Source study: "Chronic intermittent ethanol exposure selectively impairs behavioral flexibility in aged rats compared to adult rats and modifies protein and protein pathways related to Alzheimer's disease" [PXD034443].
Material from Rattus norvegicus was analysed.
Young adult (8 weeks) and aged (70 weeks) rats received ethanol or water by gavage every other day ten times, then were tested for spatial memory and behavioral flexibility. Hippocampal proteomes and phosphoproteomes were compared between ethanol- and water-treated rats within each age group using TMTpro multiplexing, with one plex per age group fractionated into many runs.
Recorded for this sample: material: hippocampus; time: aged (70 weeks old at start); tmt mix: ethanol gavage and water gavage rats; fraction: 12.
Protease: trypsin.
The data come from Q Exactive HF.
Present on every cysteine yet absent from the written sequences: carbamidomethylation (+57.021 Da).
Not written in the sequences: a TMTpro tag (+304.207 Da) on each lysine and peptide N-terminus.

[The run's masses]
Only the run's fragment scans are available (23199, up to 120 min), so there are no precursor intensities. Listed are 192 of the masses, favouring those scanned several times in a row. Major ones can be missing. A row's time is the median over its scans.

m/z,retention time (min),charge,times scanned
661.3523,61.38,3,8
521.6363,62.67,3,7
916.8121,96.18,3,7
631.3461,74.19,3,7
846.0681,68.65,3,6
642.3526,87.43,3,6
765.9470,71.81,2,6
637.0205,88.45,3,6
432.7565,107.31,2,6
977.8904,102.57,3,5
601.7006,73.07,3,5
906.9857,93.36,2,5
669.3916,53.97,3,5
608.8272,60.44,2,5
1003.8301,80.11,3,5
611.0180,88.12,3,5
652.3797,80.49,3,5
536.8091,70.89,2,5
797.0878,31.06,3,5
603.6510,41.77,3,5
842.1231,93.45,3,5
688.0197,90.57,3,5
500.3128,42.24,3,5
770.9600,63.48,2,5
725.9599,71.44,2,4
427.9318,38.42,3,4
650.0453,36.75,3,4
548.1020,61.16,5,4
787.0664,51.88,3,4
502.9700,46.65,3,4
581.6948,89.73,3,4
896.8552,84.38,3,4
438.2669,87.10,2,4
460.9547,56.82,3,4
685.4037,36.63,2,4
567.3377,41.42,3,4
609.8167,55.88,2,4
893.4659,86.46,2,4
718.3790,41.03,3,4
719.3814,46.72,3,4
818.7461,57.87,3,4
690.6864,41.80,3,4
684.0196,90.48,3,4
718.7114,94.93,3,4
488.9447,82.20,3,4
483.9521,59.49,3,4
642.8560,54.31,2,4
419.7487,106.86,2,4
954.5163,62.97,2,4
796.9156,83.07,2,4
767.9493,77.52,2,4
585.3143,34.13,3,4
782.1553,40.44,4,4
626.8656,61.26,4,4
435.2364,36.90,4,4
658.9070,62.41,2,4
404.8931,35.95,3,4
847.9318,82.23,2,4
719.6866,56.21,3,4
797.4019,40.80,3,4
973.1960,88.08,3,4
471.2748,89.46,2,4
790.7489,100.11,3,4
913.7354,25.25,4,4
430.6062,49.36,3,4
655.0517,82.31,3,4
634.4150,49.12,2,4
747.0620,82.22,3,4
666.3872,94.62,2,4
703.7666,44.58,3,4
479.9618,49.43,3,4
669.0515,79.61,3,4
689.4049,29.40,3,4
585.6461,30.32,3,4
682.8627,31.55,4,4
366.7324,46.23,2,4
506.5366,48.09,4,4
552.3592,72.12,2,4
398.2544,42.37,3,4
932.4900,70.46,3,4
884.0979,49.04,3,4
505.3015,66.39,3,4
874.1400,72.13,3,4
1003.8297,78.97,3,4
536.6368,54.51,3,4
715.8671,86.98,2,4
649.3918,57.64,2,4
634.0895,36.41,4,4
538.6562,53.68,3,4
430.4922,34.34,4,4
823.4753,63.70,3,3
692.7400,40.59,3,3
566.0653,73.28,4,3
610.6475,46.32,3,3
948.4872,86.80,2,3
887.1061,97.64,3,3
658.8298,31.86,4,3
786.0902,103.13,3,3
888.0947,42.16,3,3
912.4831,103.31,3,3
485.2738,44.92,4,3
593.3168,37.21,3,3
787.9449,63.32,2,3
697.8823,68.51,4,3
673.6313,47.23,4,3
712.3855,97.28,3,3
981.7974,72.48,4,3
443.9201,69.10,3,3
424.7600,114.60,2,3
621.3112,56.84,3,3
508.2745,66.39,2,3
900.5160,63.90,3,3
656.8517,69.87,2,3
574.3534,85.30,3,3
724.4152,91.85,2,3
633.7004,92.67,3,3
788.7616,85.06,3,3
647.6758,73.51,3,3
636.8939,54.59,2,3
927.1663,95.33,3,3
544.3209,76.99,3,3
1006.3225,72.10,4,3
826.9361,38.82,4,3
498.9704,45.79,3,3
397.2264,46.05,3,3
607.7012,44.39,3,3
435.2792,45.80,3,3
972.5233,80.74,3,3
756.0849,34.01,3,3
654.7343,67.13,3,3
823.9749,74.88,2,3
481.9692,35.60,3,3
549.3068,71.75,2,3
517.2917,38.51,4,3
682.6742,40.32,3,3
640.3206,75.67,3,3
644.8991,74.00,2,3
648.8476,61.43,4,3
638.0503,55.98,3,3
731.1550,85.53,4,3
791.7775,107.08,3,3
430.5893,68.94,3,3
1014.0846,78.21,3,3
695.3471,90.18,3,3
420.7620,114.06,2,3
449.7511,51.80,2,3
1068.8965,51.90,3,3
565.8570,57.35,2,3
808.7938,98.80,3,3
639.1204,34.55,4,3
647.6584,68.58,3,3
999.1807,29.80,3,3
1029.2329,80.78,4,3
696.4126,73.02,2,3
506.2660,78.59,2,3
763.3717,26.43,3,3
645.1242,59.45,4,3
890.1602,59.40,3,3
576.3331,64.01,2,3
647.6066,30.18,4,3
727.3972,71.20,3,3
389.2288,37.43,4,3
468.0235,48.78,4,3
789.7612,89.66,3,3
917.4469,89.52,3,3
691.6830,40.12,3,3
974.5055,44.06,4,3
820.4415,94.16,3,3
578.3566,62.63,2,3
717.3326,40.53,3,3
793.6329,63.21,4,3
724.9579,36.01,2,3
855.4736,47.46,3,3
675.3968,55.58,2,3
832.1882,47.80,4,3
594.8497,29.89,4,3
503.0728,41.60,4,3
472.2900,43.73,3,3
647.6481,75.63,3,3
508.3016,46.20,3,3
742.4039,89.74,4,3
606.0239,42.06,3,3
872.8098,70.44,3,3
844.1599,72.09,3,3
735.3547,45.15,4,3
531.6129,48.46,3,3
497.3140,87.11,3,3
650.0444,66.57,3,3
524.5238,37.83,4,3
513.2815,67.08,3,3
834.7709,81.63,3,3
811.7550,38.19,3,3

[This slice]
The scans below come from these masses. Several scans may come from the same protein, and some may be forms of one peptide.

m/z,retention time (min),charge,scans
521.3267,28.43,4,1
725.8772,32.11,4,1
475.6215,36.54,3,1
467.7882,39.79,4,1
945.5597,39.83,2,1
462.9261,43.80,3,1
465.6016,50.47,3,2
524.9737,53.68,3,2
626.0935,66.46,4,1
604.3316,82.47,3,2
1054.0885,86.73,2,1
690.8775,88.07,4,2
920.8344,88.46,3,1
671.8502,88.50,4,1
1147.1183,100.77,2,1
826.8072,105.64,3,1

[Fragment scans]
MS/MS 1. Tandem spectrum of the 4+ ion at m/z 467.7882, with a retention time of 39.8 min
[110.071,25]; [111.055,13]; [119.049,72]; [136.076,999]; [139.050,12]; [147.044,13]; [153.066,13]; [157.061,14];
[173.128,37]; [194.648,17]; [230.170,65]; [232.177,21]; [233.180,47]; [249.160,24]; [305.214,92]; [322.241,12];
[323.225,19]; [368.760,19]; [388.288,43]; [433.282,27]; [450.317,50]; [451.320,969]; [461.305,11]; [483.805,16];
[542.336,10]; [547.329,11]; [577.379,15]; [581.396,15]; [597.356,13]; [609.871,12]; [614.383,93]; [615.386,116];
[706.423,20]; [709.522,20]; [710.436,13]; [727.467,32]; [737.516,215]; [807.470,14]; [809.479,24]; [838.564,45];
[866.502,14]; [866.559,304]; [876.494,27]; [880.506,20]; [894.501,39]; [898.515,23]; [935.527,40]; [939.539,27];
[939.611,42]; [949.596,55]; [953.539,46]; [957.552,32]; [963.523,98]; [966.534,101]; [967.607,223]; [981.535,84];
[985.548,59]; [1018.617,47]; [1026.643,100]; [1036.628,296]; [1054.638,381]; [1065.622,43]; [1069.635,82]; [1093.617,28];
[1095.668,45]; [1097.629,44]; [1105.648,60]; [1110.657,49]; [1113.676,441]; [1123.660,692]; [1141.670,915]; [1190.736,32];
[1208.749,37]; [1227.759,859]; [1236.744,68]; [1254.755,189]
Peak identities: y1 +K (451.320), y2 +Y (614.383), y3 +L (727.467), b1 +K (737.516), b2 +E (866.559), b3 +T (967.607), b4 +S (1054.638), b5 +S (1141.670), b6 +L (1254.755), y2-NH3 (597.356), y3-NH3 (710.436), y6-NH3 (985.548), b3-H2O (949.596), b4-H2O (1036.628), b5-H2O (1123.660), b6-H2O (1236.744), a1 (709.522), a2 (838.564), a3 (939.611), a4 (1026.643), a5 (1113.676), immonium Y (136.076), cleaved tag (305.214)
First choice: KETSSLYK
Estimated probability: 0.99

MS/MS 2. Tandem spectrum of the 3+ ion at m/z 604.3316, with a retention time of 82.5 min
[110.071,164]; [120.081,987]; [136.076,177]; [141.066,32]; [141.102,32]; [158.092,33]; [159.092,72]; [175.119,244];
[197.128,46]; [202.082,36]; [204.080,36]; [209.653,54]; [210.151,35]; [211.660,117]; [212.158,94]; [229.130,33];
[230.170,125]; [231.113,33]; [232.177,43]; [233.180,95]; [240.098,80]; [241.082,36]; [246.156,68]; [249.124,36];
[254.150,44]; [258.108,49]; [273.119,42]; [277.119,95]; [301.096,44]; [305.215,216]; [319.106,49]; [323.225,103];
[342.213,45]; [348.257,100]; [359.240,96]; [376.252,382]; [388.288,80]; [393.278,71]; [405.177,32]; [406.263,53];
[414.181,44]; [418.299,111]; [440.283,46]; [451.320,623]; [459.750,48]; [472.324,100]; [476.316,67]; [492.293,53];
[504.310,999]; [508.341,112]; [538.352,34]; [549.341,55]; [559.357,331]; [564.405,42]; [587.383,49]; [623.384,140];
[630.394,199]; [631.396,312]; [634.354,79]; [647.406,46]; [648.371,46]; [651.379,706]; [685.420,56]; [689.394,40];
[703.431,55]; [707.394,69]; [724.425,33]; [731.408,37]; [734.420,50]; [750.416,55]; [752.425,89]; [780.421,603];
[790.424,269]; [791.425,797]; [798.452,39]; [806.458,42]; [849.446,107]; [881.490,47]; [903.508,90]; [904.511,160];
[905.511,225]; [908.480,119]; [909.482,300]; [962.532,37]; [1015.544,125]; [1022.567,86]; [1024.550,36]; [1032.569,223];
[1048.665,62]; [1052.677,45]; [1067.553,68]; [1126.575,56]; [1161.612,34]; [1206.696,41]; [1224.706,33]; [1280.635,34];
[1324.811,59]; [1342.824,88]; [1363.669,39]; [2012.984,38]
Peak identities: y1 +R (175.119), y2 +A (246.156), y3 +L (359.240), y4 +L (472.324), y5 +S (559.357), y6 +A (630.394), y7 +C (790.424), y8 +L (903.508), b1 +A (376.252), b2 +Q (504.310), b3 +F (651.379), b4 +E (780.421), b5 +Q (908.480), y1-NH3 (158.092), y2-NH3 (229.130), y3-NH3 (342.213), b3-NH3 (634.354), a1 (348.257), a2 (476.316), a3 (623.384), a4 (752.425), int. EQ-H2O (240.098), int. FE-CO (249.124), int. EQ (258.108), int. FE (277.119), int. CAS-H2O (301.096), int. CAS (319.106), int. QFE (405.177), immonium F (120.081), cleaved tag (305.215)
First choice: AQFEQLCASLLAR
Estimated probability: 0.99

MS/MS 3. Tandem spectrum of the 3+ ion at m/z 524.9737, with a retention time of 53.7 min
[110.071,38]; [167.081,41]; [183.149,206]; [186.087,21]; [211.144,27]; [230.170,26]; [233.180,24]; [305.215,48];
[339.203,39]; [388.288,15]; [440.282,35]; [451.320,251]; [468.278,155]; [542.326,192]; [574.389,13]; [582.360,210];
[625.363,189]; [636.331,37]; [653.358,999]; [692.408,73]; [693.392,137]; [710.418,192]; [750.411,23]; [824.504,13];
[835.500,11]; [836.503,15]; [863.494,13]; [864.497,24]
Peak identities: y1 +K (451.320), y2 +M (582.360), y3 +Q (710.418), b1 +Y (468.278), b3 +GQ (653.358), b4 +P (750.411), b5 +I (863.494), y3-H2O (692.408), y3-NH3 (693.392), b3-NH3 (636.331), a1 (440.282), a3 (625.363), a5 (835.500), int. PI-CO (183.149), int. GQ (186.087), int. PI (211.144), int. QPI (339.203), cleaved tag (305.215)
First choice: YGQPIQMK
Estimated probability: 0.99

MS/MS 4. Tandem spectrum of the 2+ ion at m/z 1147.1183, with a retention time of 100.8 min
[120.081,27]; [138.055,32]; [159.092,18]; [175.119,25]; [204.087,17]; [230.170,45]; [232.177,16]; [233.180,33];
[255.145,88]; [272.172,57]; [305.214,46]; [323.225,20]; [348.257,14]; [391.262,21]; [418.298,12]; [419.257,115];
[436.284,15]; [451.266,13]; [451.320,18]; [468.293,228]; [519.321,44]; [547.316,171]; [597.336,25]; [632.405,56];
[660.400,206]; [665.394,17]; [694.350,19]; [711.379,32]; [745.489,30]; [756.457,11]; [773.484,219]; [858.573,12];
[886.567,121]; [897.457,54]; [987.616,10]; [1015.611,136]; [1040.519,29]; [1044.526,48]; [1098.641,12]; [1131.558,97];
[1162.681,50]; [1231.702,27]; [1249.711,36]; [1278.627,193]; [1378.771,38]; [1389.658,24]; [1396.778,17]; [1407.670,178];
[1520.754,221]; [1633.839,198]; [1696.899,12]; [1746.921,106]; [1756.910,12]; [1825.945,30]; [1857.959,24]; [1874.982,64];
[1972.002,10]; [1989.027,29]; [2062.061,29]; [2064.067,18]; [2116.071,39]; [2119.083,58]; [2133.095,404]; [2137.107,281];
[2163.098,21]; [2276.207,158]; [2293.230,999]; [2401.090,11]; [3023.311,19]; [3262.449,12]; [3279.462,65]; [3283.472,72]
Peak identities: y1 +R (175.119), y2 +P (272.172), y4 +PV (468.293), y5 +E (597.336), y6 +N (711.379), y7 +W (897.457), y8 +F (1044.526), y9 +S (1131.558), y10 +F (1278.627), y11 +E (1407.670), y12 +L (1520.754), y13 +L (1633.839), y14 +L (1746.921), y15 +Q (1874.982), b1 +N (419.257), b2 +Q (547.316), b3 +L (660.400), b4 +L (773.484), b5 +L (886.567), b6 +E (1015.611), b7 +F (1162.681), b8 +S (1249.711), b9 +F (1396.778), b11 +WN (1696.899), b12 +E (1825.945), y2-NH3 (255.145), y4-NH3 (451.266), y6-NH3 (694.350), y11-H2O (1389.658), y15-NH3 (1857.959), b4-NH3 (756.457), b8-H2O (1231.702), b9-H2O (1378.771), a1 (391.262), a2 (519.321), a3 (632.405), a4 (745.489), a5 (858.573), a6 (987.616), parent (2293.230), immonium F (120.081), immonium W (159.092), cleaved tag (305.214)
First choice: NQLLLEFSFWNEPVPR
Estimated probability: 0.99

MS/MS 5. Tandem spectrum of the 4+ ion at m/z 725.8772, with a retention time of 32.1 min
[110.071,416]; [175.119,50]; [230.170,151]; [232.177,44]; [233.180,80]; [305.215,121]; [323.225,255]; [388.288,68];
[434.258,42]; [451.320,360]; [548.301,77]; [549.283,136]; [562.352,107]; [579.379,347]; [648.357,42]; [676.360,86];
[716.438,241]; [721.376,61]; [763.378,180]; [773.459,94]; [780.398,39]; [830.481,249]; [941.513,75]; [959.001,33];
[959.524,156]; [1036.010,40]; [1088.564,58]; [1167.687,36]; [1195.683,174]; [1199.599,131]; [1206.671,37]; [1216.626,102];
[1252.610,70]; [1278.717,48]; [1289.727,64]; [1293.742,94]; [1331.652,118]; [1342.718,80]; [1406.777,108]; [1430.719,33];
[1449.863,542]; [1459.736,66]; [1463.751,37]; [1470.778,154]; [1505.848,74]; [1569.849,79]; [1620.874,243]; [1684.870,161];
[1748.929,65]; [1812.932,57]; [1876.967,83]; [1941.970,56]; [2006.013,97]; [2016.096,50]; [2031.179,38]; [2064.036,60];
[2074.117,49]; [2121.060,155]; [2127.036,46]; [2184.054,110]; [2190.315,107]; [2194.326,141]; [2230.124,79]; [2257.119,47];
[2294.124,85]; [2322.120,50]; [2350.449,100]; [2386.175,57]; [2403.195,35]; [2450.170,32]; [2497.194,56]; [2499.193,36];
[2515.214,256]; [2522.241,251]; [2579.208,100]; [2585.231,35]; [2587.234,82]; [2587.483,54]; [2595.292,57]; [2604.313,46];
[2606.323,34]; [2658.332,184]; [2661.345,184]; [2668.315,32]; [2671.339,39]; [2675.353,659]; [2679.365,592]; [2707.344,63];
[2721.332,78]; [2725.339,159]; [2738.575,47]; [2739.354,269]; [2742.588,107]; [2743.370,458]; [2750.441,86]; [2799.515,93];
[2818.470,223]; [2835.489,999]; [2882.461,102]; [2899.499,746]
Peak identities: y1 +K (451.320), y2 +Q (579.379), y3 +H (716.438), y4 +G (773.459), y5 +G (830.481), y6 +E (959.524), y7 +E (1088.564), y8 +Q (1216.626), y9 +D (1331.652), y10 +V (1430.719), b1 +E (434.258), b2 +D (549.283), b3 +V (648.357), b4 +D (763.378), b5 +K (1195.683), b6 +M[Oxidation] (1342.718), b7 +Q (1470.778), b8 +V (1569.849), b9 +D (1684.870), b10 +Q (1812.932), b11 +E (1941.970), b12²⁺ +E (1036.010), b15 +GGH (2322.120), b16 +Q (2450.170), y2-NH3 (562.352), y6-H2O (941.513), y8-NH3 (1199.599), y13-CH4SO (2074.117), b6-CH4SO (1278.717), b7-CH4SO (1406.777), b8-CH4SO (1505.848), b9-CH4SO (1620.874), b10-CH4SO (1748.929), b13-CH4SO (2064.036), b14-CH4SO (2121.060), b16-CH4SO (2386.175), a5 (1167.687), a15 (2294.124), parent-H2O⁴⁺ (721.376), immonium H (110.071), cleaved tag (305.215)
First choice: EDVDKM[Oxidation]QVDQEEGGHQK
Estimated probability: 0.99

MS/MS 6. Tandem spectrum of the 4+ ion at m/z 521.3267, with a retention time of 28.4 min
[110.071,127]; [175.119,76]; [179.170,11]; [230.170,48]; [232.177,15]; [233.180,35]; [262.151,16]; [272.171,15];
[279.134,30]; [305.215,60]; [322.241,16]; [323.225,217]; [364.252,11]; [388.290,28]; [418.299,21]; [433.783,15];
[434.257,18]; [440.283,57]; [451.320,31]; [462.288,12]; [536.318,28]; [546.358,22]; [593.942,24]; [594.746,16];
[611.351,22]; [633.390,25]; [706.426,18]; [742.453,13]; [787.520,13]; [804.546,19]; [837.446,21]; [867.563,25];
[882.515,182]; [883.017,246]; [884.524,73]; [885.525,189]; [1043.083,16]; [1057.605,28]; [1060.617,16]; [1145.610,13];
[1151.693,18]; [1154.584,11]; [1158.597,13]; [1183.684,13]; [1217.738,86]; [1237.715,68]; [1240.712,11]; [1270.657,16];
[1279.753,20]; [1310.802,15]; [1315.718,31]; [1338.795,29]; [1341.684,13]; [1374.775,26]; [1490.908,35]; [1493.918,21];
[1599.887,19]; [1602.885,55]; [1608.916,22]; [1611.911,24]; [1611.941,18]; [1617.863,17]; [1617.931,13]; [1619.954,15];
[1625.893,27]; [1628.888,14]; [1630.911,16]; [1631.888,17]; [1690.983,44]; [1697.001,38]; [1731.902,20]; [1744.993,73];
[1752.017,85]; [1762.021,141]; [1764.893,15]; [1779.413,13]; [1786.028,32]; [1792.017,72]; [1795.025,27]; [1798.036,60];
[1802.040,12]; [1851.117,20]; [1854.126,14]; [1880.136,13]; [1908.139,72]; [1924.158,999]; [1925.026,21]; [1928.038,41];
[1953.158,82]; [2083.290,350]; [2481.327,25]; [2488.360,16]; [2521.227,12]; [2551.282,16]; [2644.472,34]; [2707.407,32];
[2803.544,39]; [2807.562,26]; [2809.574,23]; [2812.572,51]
Peak identities: y1 +R (175.119), b1 +E (434.257), b2²⁺ +K (433.783), b5 +PST (1151.693), b6 +Q (1279.753), cleaved tag (305.215)
First choice: EKPSTQPVKR
Estimated probability: 0.90

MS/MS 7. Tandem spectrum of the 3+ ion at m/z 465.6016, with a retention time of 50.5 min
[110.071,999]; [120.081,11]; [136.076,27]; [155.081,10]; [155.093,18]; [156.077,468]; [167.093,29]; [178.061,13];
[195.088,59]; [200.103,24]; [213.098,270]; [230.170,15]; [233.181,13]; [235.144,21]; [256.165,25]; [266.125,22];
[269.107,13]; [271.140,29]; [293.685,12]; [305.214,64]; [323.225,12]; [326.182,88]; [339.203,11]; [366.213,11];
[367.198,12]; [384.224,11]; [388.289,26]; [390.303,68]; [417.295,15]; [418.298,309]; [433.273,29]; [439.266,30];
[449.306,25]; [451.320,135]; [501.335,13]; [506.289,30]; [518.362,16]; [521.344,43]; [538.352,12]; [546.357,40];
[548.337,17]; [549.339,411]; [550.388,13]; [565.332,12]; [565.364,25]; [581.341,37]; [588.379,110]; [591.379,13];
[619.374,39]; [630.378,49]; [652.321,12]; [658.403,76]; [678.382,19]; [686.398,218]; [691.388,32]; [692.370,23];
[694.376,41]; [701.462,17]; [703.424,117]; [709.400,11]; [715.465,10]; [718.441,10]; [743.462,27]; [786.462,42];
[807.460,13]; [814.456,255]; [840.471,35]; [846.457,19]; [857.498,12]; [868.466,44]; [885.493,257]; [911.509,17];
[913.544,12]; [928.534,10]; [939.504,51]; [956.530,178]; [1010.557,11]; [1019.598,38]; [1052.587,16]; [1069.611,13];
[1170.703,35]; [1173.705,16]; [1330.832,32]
Peak identities: y1 +H (156.077), y2 +G (213.098), y3 +L (326.182), y4 +L (439.266), y6 +AA (581.341), y7 +Q (709.400), y8 +H (846.457), b1 +L (418.298), b2 +M (549.339), b3 +H (686.398), b4 +Q (814.456), b5 +A (885.493), b6 +A (956.530), b7 +L (1069.611), y2-H2O (195.088), y7-NH3 (692.370), b5-NH3 (868.466), b6-NH3 (939.504), b7-NH3 (1052.587), a1 (390.303), a2 (521.344), a3 (658.403), a4 (786.462), a5 (857.498), a6 (928.534), int. QA (200.103), int. AAL (256.165), int. HQ (266.125), int. MH (269.107), int. QAA (271.140), int. QAAL (384.224), immonium H (110.071), cleaved tag (305.214)
First choice: LMHQAALLGH
Estimated probability: 0.99

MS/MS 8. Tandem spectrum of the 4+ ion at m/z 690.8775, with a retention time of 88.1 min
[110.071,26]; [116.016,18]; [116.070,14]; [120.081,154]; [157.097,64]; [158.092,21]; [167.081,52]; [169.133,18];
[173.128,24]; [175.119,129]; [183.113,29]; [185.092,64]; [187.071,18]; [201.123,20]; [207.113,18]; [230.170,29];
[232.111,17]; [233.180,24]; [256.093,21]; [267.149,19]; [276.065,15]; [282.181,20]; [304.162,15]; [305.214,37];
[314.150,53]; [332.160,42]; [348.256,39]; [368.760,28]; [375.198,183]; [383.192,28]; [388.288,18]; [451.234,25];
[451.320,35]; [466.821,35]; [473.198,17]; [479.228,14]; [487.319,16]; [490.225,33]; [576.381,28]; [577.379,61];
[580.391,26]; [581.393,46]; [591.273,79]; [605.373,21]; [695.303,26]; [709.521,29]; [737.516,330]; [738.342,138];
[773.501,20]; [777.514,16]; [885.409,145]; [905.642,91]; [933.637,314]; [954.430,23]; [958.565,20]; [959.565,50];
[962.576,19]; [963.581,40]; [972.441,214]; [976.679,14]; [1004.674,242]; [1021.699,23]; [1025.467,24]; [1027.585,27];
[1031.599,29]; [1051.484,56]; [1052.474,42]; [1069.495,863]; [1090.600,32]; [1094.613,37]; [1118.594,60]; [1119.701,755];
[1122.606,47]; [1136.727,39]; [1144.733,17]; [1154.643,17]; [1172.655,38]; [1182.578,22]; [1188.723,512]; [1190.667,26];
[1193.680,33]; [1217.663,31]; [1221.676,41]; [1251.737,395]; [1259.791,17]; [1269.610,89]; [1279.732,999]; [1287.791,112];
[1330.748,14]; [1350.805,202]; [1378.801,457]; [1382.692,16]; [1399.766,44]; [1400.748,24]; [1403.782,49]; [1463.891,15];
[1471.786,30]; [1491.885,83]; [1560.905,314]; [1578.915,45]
Peak identities: y1 +R (175.119), y2 +E (304.162), y3 +A (375.198), y4 +D (490.225), y5 +T (591.273), y6 +F (738.342), y7 +F (885.409), y8 +S (972.441), y9 +P (1069.495), y10 +I (1182.578), y11 +S (1269.610), y12 +I (1382.692), b1 +K (737.516), b3 +PV (933.637), b4 +A (1004.674), b5 +D (1119.701), b6 +C (1279.732), b7 +V (1378.801), b8 +I (1491.885), b9 +S (1578.915), y1-NH3 (158.092), y4-NH3 (473.198), y8-H2O (954.430), y9-H2O (1051.484), y9-NH3 (1052.474), b9-H2O (1560.905), a1 (709.521), a3 (905.642), a4 (976.679), a6 (1251.737), a7 (1350.805), a8 (1463.891), int. PS-CO (157.097), int. PS-H2O (167.081), int. IS-CO (173.128), int. IS-H2O (183.113), int. PS (185.092), int. AD (187.071), int. IS (201.123), int. DC (276.065), int. PSF-H2O (314.150), int. PSF (332.160), int. PVAD (383.192), int. PSFF (479.228), int. PSFFTD (695.303), immonium F (120.081), cleaved tag (305.214)
First choice: KPVADCVISIPSFFTDAER
Estimated probability: 0.99

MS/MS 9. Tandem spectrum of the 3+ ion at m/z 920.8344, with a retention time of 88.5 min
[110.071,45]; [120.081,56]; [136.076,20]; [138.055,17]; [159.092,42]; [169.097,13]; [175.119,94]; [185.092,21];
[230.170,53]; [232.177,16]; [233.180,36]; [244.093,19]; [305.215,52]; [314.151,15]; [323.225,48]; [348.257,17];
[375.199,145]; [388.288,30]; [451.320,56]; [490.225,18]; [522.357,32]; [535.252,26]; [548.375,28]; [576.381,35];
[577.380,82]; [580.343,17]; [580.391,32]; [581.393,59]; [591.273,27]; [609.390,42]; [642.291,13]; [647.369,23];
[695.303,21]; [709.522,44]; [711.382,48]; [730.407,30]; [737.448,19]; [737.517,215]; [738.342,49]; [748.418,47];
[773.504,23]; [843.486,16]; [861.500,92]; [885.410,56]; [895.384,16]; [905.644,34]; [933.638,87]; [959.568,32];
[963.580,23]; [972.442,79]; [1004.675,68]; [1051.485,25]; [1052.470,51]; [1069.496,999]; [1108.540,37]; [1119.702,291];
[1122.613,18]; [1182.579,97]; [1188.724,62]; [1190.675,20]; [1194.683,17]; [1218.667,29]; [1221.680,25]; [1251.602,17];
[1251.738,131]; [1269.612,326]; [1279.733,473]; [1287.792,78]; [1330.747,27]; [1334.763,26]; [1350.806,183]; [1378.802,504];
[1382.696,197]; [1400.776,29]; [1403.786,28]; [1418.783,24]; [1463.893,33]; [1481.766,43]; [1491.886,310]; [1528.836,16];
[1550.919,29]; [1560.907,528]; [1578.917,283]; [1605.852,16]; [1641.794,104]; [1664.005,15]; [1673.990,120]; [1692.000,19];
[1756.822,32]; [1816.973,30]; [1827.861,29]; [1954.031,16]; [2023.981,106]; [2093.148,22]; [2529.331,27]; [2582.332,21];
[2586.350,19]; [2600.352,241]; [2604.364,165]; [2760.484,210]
The same neutral mass as scan 8, in a different charge state and at about the same time. Shared peaks include that scan's y5, y6, y7, y8, y9, y10, y11 and y12.
Peak identities: y1 +R (175.119), y3 +AE (375.199), y4 +D (490.225), y5 +T (591.273), y6 +F (738.342), y7 +F (885.410), y8 +S (972.442), y9 +P (1069.496), y9²⁺ (535.252), y10 +I (1182.579), y11 +S (1269.612), y12 +I (1382.696), y13 +V (1481.766), y14 +C (1641.794), y15 +D (1756.822), y16 +A (1827.861), y18 +PV (2023.981), b1 +K (737.517), b3 +PV (933.638), b4 +A (1004.675), b5 +D (1119.702), b6 +C (1279.733), b7 +V (1378.802), b8 +I (1491.886), b9 +S (1578.917), b10 +I (1692.000), y9-H2O (1051.485), y9-NH3 (1052.470), y11-H2O (1251.602), b8-H2O²⁺ (737.448), b9-H2O (1560.907), b10-H2O (1673.990), a1 (709.522), a3 (905.644), a6 (1251.738), a7 (1350.806), a8 (1463.893), a9 (1550.919), a10 (1664.005), parent (2760.484), int. PS (185.092), int. PVADCV (642.291), int. PSFFTD (695.303), immonium F (120.081), cleaved tag (305.215)
First choice: KPVADCVISIPSFFTDAER
Estimated probability: 0.99

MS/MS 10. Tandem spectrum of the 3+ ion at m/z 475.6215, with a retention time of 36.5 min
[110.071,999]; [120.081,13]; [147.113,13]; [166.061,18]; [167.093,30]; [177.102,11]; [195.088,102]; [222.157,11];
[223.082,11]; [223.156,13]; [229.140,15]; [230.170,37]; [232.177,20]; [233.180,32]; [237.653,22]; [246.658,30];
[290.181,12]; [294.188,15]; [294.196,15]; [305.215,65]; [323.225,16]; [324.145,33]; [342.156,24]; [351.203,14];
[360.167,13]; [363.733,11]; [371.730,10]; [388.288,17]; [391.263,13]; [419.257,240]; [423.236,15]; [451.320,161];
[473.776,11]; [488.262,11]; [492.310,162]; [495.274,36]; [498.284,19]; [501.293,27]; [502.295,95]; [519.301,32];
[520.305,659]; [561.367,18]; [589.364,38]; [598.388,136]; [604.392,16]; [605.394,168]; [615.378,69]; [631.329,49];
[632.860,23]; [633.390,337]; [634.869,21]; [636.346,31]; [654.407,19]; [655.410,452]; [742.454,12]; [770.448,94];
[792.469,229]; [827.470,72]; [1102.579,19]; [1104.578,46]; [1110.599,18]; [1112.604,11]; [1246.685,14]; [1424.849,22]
Peak identities: y1 +K (451.320), y2 +F (598.388), y3 +G (655.410), y4 +H (792.469), b1 +N (419.257), b2 +T (520.305), b3 +I (633.390), b4 +H (770.448), b5 +G (827.470), b2-H2O (502.295), b3-H2O (615.378), a1 (391.263), a2 (492.310), a3 (605.394), a4 (742.454), parent (1424.849), int. HG-CO (167.093), int. HG (195.088), int. HGF (342.156), immonium H (110.071), immonium F (120.081), cleaved tag (305.215)
First choice: NTIHGFK
Estimated probability: 0.99

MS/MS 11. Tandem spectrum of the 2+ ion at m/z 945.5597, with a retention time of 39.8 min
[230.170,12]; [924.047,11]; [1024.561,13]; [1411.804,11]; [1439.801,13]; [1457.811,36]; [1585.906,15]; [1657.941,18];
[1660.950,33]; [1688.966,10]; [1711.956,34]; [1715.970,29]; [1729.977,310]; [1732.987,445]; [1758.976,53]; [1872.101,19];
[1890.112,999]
Peak identities: b7 (1439.801), a7 (1411.804), parent (1890.112)
First choice: KETSSLYK with a sodium ion in place of a proton (+21.982 Da) (unlocalised)
Estimated probability: 0.40

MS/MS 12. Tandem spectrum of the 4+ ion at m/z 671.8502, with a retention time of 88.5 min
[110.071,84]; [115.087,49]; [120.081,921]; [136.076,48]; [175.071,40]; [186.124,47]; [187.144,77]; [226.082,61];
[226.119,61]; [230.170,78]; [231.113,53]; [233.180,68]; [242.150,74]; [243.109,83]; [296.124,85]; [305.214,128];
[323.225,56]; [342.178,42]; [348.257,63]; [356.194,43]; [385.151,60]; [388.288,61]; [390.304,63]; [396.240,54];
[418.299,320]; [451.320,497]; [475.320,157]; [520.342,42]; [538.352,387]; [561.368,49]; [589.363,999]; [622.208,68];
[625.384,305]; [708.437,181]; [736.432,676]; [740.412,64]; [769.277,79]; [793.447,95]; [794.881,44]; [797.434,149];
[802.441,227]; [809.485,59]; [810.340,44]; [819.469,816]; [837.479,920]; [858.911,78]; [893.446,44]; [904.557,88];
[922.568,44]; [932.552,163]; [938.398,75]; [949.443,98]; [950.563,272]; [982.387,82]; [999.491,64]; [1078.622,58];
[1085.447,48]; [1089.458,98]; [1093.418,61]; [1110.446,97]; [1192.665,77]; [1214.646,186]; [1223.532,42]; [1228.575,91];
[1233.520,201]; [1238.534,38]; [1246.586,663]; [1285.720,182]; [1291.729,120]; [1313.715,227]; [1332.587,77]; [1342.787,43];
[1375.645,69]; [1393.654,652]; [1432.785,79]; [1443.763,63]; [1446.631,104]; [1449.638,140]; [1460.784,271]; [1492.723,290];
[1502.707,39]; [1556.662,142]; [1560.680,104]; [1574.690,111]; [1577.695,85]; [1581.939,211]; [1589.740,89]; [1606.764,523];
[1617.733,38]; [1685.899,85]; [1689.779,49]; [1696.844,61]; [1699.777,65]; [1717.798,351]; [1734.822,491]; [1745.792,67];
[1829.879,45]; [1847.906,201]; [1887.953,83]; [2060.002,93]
Peak identities: no ion series assigned
First choice: none found

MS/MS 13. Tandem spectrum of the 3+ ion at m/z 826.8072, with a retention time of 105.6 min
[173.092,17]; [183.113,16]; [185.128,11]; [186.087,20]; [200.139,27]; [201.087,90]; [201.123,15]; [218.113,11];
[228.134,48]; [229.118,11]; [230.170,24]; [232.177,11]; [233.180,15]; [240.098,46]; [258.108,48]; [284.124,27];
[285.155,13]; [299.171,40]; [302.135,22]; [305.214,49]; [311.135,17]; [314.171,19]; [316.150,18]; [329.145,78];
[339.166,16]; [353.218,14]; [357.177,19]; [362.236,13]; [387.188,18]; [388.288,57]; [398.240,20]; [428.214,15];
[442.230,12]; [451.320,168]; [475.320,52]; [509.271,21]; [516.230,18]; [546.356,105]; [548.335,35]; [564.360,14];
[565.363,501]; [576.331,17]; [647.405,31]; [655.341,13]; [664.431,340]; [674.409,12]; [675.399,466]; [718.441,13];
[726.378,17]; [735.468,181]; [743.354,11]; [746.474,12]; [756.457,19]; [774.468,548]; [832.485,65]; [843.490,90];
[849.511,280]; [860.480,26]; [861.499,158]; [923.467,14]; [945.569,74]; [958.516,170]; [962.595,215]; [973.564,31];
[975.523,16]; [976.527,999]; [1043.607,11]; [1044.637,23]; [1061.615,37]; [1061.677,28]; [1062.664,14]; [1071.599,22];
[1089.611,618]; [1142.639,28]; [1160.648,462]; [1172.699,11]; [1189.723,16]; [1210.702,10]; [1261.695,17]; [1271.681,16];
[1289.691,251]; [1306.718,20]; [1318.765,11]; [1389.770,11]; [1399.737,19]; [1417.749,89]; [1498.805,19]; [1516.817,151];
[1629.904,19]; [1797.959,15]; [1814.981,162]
Peak identities: y1 +K (451.320), y2 +N (565.363), y3 +V (664.431), y4 +A (735.468), y5 +N (849.511), y6 +L (962.595), y8 +QV (1189.723), y9 +E (1318.765), b1 +G (362.236), b2 +L (475.320), b3 +A (546.356), b4 +E (675.399), b5 +V (774.468), b6 +S (861.499), b7 +D (976.527), b8 +I (1089.611), b9 +A (1160.648), b10 +E (1289.691), b11 +Q (1417.749), b12 +V (1516.817), b13 +L (1629.904), b15 +NA (1814.981), y2-NH3 (548.335), y3-NH3 (647.405), y4-NH3 (718.441), y5-NH3 (832.485), y6-NH3 (945.569), y7-NH3 (1044.637), y8-NH3 (1172.699), b5-H2O (756.457), b6-H2O (843.490), b7-H2O (958.516), b8-H2O (1071.599), b9-H2O (1142.639), b10-H2O (1271.681), b11-H2O (1399.737), b12-H2O (1498.805), b15-NH3 (1797.959), a5 (746.474), a8 (1061.615), a10 (1261.695), int. AE-CO (173.092), int. LA (185.128), int. NA (186.087), int. QV-CO (200.139), int. AE (201.087), int. EV-CO (201.123), int. QV (228.134), int. EV (229.118), int. EQ-H2O (240.098), int. EQ (258.108), int. VSD-H2O (284.124), int. NAV (285.155), int. LNA (299.171), int. VSD (302.135), int. AEQ-H2O (311.135), int. LAE (314.171), int. EVS (316.150), int. AEQ (329.145), int. EQV-H2O (339.166), int. EQV (357.177), int. AEVS (387.188), int. VLNA (398.240), int. AEQV (428.214), int. IAEQ (442.230), cleaved tag (305.214)
First choice: GLAEVSDIAEQVLNAVNK
Estimated probability: 0.99

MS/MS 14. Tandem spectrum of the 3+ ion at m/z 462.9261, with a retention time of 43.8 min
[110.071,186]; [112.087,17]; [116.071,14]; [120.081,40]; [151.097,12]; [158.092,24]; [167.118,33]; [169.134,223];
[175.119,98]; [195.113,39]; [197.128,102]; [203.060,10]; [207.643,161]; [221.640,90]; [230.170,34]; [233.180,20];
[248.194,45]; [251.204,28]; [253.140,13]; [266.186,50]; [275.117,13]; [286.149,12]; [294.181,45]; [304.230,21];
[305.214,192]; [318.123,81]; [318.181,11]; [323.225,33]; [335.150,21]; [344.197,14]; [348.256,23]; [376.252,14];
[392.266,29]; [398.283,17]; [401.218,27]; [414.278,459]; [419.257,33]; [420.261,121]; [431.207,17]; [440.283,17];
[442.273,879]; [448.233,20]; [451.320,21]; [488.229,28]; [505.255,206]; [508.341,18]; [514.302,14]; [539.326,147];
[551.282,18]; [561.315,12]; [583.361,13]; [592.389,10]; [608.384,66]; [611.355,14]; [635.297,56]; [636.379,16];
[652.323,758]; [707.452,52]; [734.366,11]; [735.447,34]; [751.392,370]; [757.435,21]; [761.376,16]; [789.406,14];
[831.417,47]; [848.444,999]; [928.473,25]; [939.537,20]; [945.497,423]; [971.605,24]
Peak identities: y1 +R (175.119), y2 +C (335.150), y3 +L (448.233), y4 +G (505.255), y5 +F (652.323), y6 +V (751.392), y7 +P (848.444), y8 +P (945.497), b1 +H (442.273), b1²⁺ (221.640), b2 +P (539.326), b3 +P (636.379), b4 +V (735.447), b6 +FG (939.537), y1-NH3 (158.092), y2-NH3 (318.123), y3-NH3 (431.207), y4-NH3 (488.229), y5-NH3 (635.297), y6-NH3 (734.366), y7-NH3 (831.417), y8-NH3 (928.473), a1 (414.278), a3 (608.384), a4 (707.452), int. PP-CO (167.118), int. PV-CO (169.134), int. PP (195.113), int. PV (197.128), int. PPV (294.181), int. FGL (318.181), int. PVF (344.197), int. PVFG (401.218), int. PVFGL (514.302), int. PPVFGL (611.355), immonium H (110.071), immonium R-NH3 (112.087), immonium F (120.081), cleaved tag (305.214)
First choice: HPPVFGLCR
Estimated probability: 0.99

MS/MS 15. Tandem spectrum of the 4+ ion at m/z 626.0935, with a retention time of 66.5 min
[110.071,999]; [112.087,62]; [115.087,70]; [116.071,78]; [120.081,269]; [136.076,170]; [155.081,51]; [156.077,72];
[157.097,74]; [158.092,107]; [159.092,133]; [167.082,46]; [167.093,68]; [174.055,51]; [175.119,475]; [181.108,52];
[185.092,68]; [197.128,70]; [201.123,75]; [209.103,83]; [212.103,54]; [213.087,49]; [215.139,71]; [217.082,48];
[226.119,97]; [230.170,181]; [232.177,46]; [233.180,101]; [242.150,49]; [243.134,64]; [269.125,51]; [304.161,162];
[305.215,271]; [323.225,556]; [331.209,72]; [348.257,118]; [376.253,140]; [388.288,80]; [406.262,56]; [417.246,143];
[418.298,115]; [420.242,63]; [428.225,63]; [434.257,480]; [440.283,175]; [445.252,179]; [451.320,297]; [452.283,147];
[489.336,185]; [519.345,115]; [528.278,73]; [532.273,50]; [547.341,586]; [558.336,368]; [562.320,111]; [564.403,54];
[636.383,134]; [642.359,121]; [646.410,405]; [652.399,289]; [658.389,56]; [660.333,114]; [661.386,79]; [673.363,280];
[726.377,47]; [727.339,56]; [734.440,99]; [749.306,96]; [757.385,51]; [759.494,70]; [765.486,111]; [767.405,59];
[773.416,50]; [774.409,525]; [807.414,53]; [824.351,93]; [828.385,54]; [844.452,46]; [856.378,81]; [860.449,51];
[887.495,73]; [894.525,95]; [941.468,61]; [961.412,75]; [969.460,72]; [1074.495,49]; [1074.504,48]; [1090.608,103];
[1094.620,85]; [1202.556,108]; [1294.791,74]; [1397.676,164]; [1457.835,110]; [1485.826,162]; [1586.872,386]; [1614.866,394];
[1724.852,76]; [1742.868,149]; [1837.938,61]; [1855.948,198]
Peak identities: y1 +R (175.119), y3 +GV (331.209), y4 +N (445.252), y5 +L (558.336), y6 +D (673.363), y7 +T (774.409), y8 +L (887.495), y14²⁺ (807.414), y15 +E (1742.868), y16 +I (1855.948), b1 +E (434.257), b2 +I (547.341), b3 +V (646.410), b4 +I (759.494), b10 (1485.826), b11 +E (1614.866), y1-NH3 (158.092), y4-NH3 (428.225), y7-NH3 (757.385), y15-H2O (1724.852), y16-H2O (1837.938), a1 (406.262), a2 (519.345), a10 (1457.835), a11 (1586.872), int. IEER (528.278), immonium R-NH3 (112.087), cleaved tag (305.215)
First choice: EIVIEERPSQELTDLNGVR
Estimated probability: 0.99

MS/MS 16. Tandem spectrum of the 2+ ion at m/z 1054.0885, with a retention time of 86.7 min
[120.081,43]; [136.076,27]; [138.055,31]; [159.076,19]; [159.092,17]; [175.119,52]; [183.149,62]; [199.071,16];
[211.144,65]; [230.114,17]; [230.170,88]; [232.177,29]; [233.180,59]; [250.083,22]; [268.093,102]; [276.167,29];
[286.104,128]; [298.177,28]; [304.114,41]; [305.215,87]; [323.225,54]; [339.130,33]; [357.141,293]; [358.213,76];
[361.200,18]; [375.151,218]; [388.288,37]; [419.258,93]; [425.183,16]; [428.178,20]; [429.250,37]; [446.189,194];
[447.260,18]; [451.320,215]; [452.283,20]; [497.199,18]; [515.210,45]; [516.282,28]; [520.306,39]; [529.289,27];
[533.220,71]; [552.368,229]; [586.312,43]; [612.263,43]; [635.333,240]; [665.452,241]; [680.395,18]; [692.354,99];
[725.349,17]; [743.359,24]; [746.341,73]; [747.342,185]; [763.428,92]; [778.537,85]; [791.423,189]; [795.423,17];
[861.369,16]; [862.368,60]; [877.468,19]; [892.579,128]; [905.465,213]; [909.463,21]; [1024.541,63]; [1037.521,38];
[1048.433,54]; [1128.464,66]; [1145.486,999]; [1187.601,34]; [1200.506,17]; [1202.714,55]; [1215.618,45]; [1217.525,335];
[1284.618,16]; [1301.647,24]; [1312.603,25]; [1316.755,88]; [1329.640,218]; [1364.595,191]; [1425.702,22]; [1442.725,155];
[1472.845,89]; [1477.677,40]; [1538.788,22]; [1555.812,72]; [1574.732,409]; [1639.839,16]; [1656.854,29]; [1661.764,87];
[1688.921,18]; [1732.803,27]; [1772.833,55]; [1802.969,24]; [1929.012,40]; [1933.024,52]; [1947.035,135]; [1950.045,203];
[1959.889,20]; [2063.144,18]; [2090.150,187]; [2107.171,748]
Peak identities: y1 +K (451.320), y2 +T (552.368), y3 +L (665.452), y4 +I (778.537), y5 +N (892.579), y7 +FY (1202.714), y8 +N (1316.755), y10 +GV (1472.845), y12 +TD (1688.921), b1 +N (419.258), b2 +T (520.306), b3 +D (635.333), b4 +G (692.354), b5 +V (791.423), b6 +N (905.465), b9 +FYN (1329.640), b10 +I (1442.725), b11 +L (1555.812), b12 +T (1656.854), b9-NH3 (1312.603), b10-NH3 (1425.702), b11-NH3 (1538.788), b12-NH3 (1639.839), a5 (763.428), a6 (877.468), a9 (1301.647), parent (2107.171), int. NFY (425.183), immonium F (120.081), immonium Y (136.076), cleaved tag (305.215)
First choice: NTDGVNFYNILTK
Estimated probability: 0.99

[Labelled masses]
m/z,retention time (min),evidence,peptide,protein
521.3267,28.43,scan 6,EKPSTQPVKR,Dmd
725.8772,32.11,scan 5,EDVDKM[Oxidation]QVDQEEGGHQK,Hspa4l
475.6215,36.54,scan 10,NTIHGFK,Hspa4l
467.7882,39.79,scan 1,KETSSLYK,Nipsnap2
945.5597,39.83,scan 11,KETSSLYK with a sodium ion in place of a proton (+21.982 Da); the site is not settled (only a guess),"Nipsnap2, if the peptide is right"
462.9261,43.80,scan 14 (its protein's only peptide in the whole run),HPPVFGLCR,Hrg (rests on one peptide)
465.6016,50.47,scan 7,LMHQAALLGH,Txnrd3
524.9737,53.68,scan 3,YGQPIQMK,Hspa4l
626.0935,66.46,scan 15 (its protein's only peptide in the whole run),EIVIEERPSQELTDLNGVR,Mri1 (rests on one peptide)
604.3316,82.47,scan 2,AQFEQLCASLLAR,Hspa4l
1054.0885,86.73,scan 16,NTDGVNFYNILTK,Scpep1
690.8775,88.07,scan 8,KPVADCVISIPSFFTDAER,Hspa4l
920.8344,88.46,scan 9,KPVADCVISIPSFFTDAER,Hspa4l
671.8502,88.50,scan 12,unknown,-
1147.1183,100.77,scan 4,NQLLLEFSFWNEPVPR,Nipsnap2
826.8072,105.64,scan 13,GLAEVSDIAEQVLNAVNK,Scpep1

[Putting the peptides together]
- Scans 1 and 4: 2 peptides of Glioblastoma amplified sequence (Nipsnap2, Q5RK08). These scans cover residues 63-70 and 161-176 of its 281 residues. Scan 11 may belong here too.
- Scans 2, 3, 5, 8, 9 and 10: 5 peptides of Heat shock 70 kDa protein 4L (Hspa4l, F7F2F3). These scans cover residues 241-247, 314-332, 483-495, 702-718 and 863-870 of its 1017 residues.
- Scans 13 and 16: 2 peptides of Retinoid-inducible serine carboxypeptidase (Scpep1, Q920A6). These scans cover residues 226-243 and 263-275 of its 452 residues.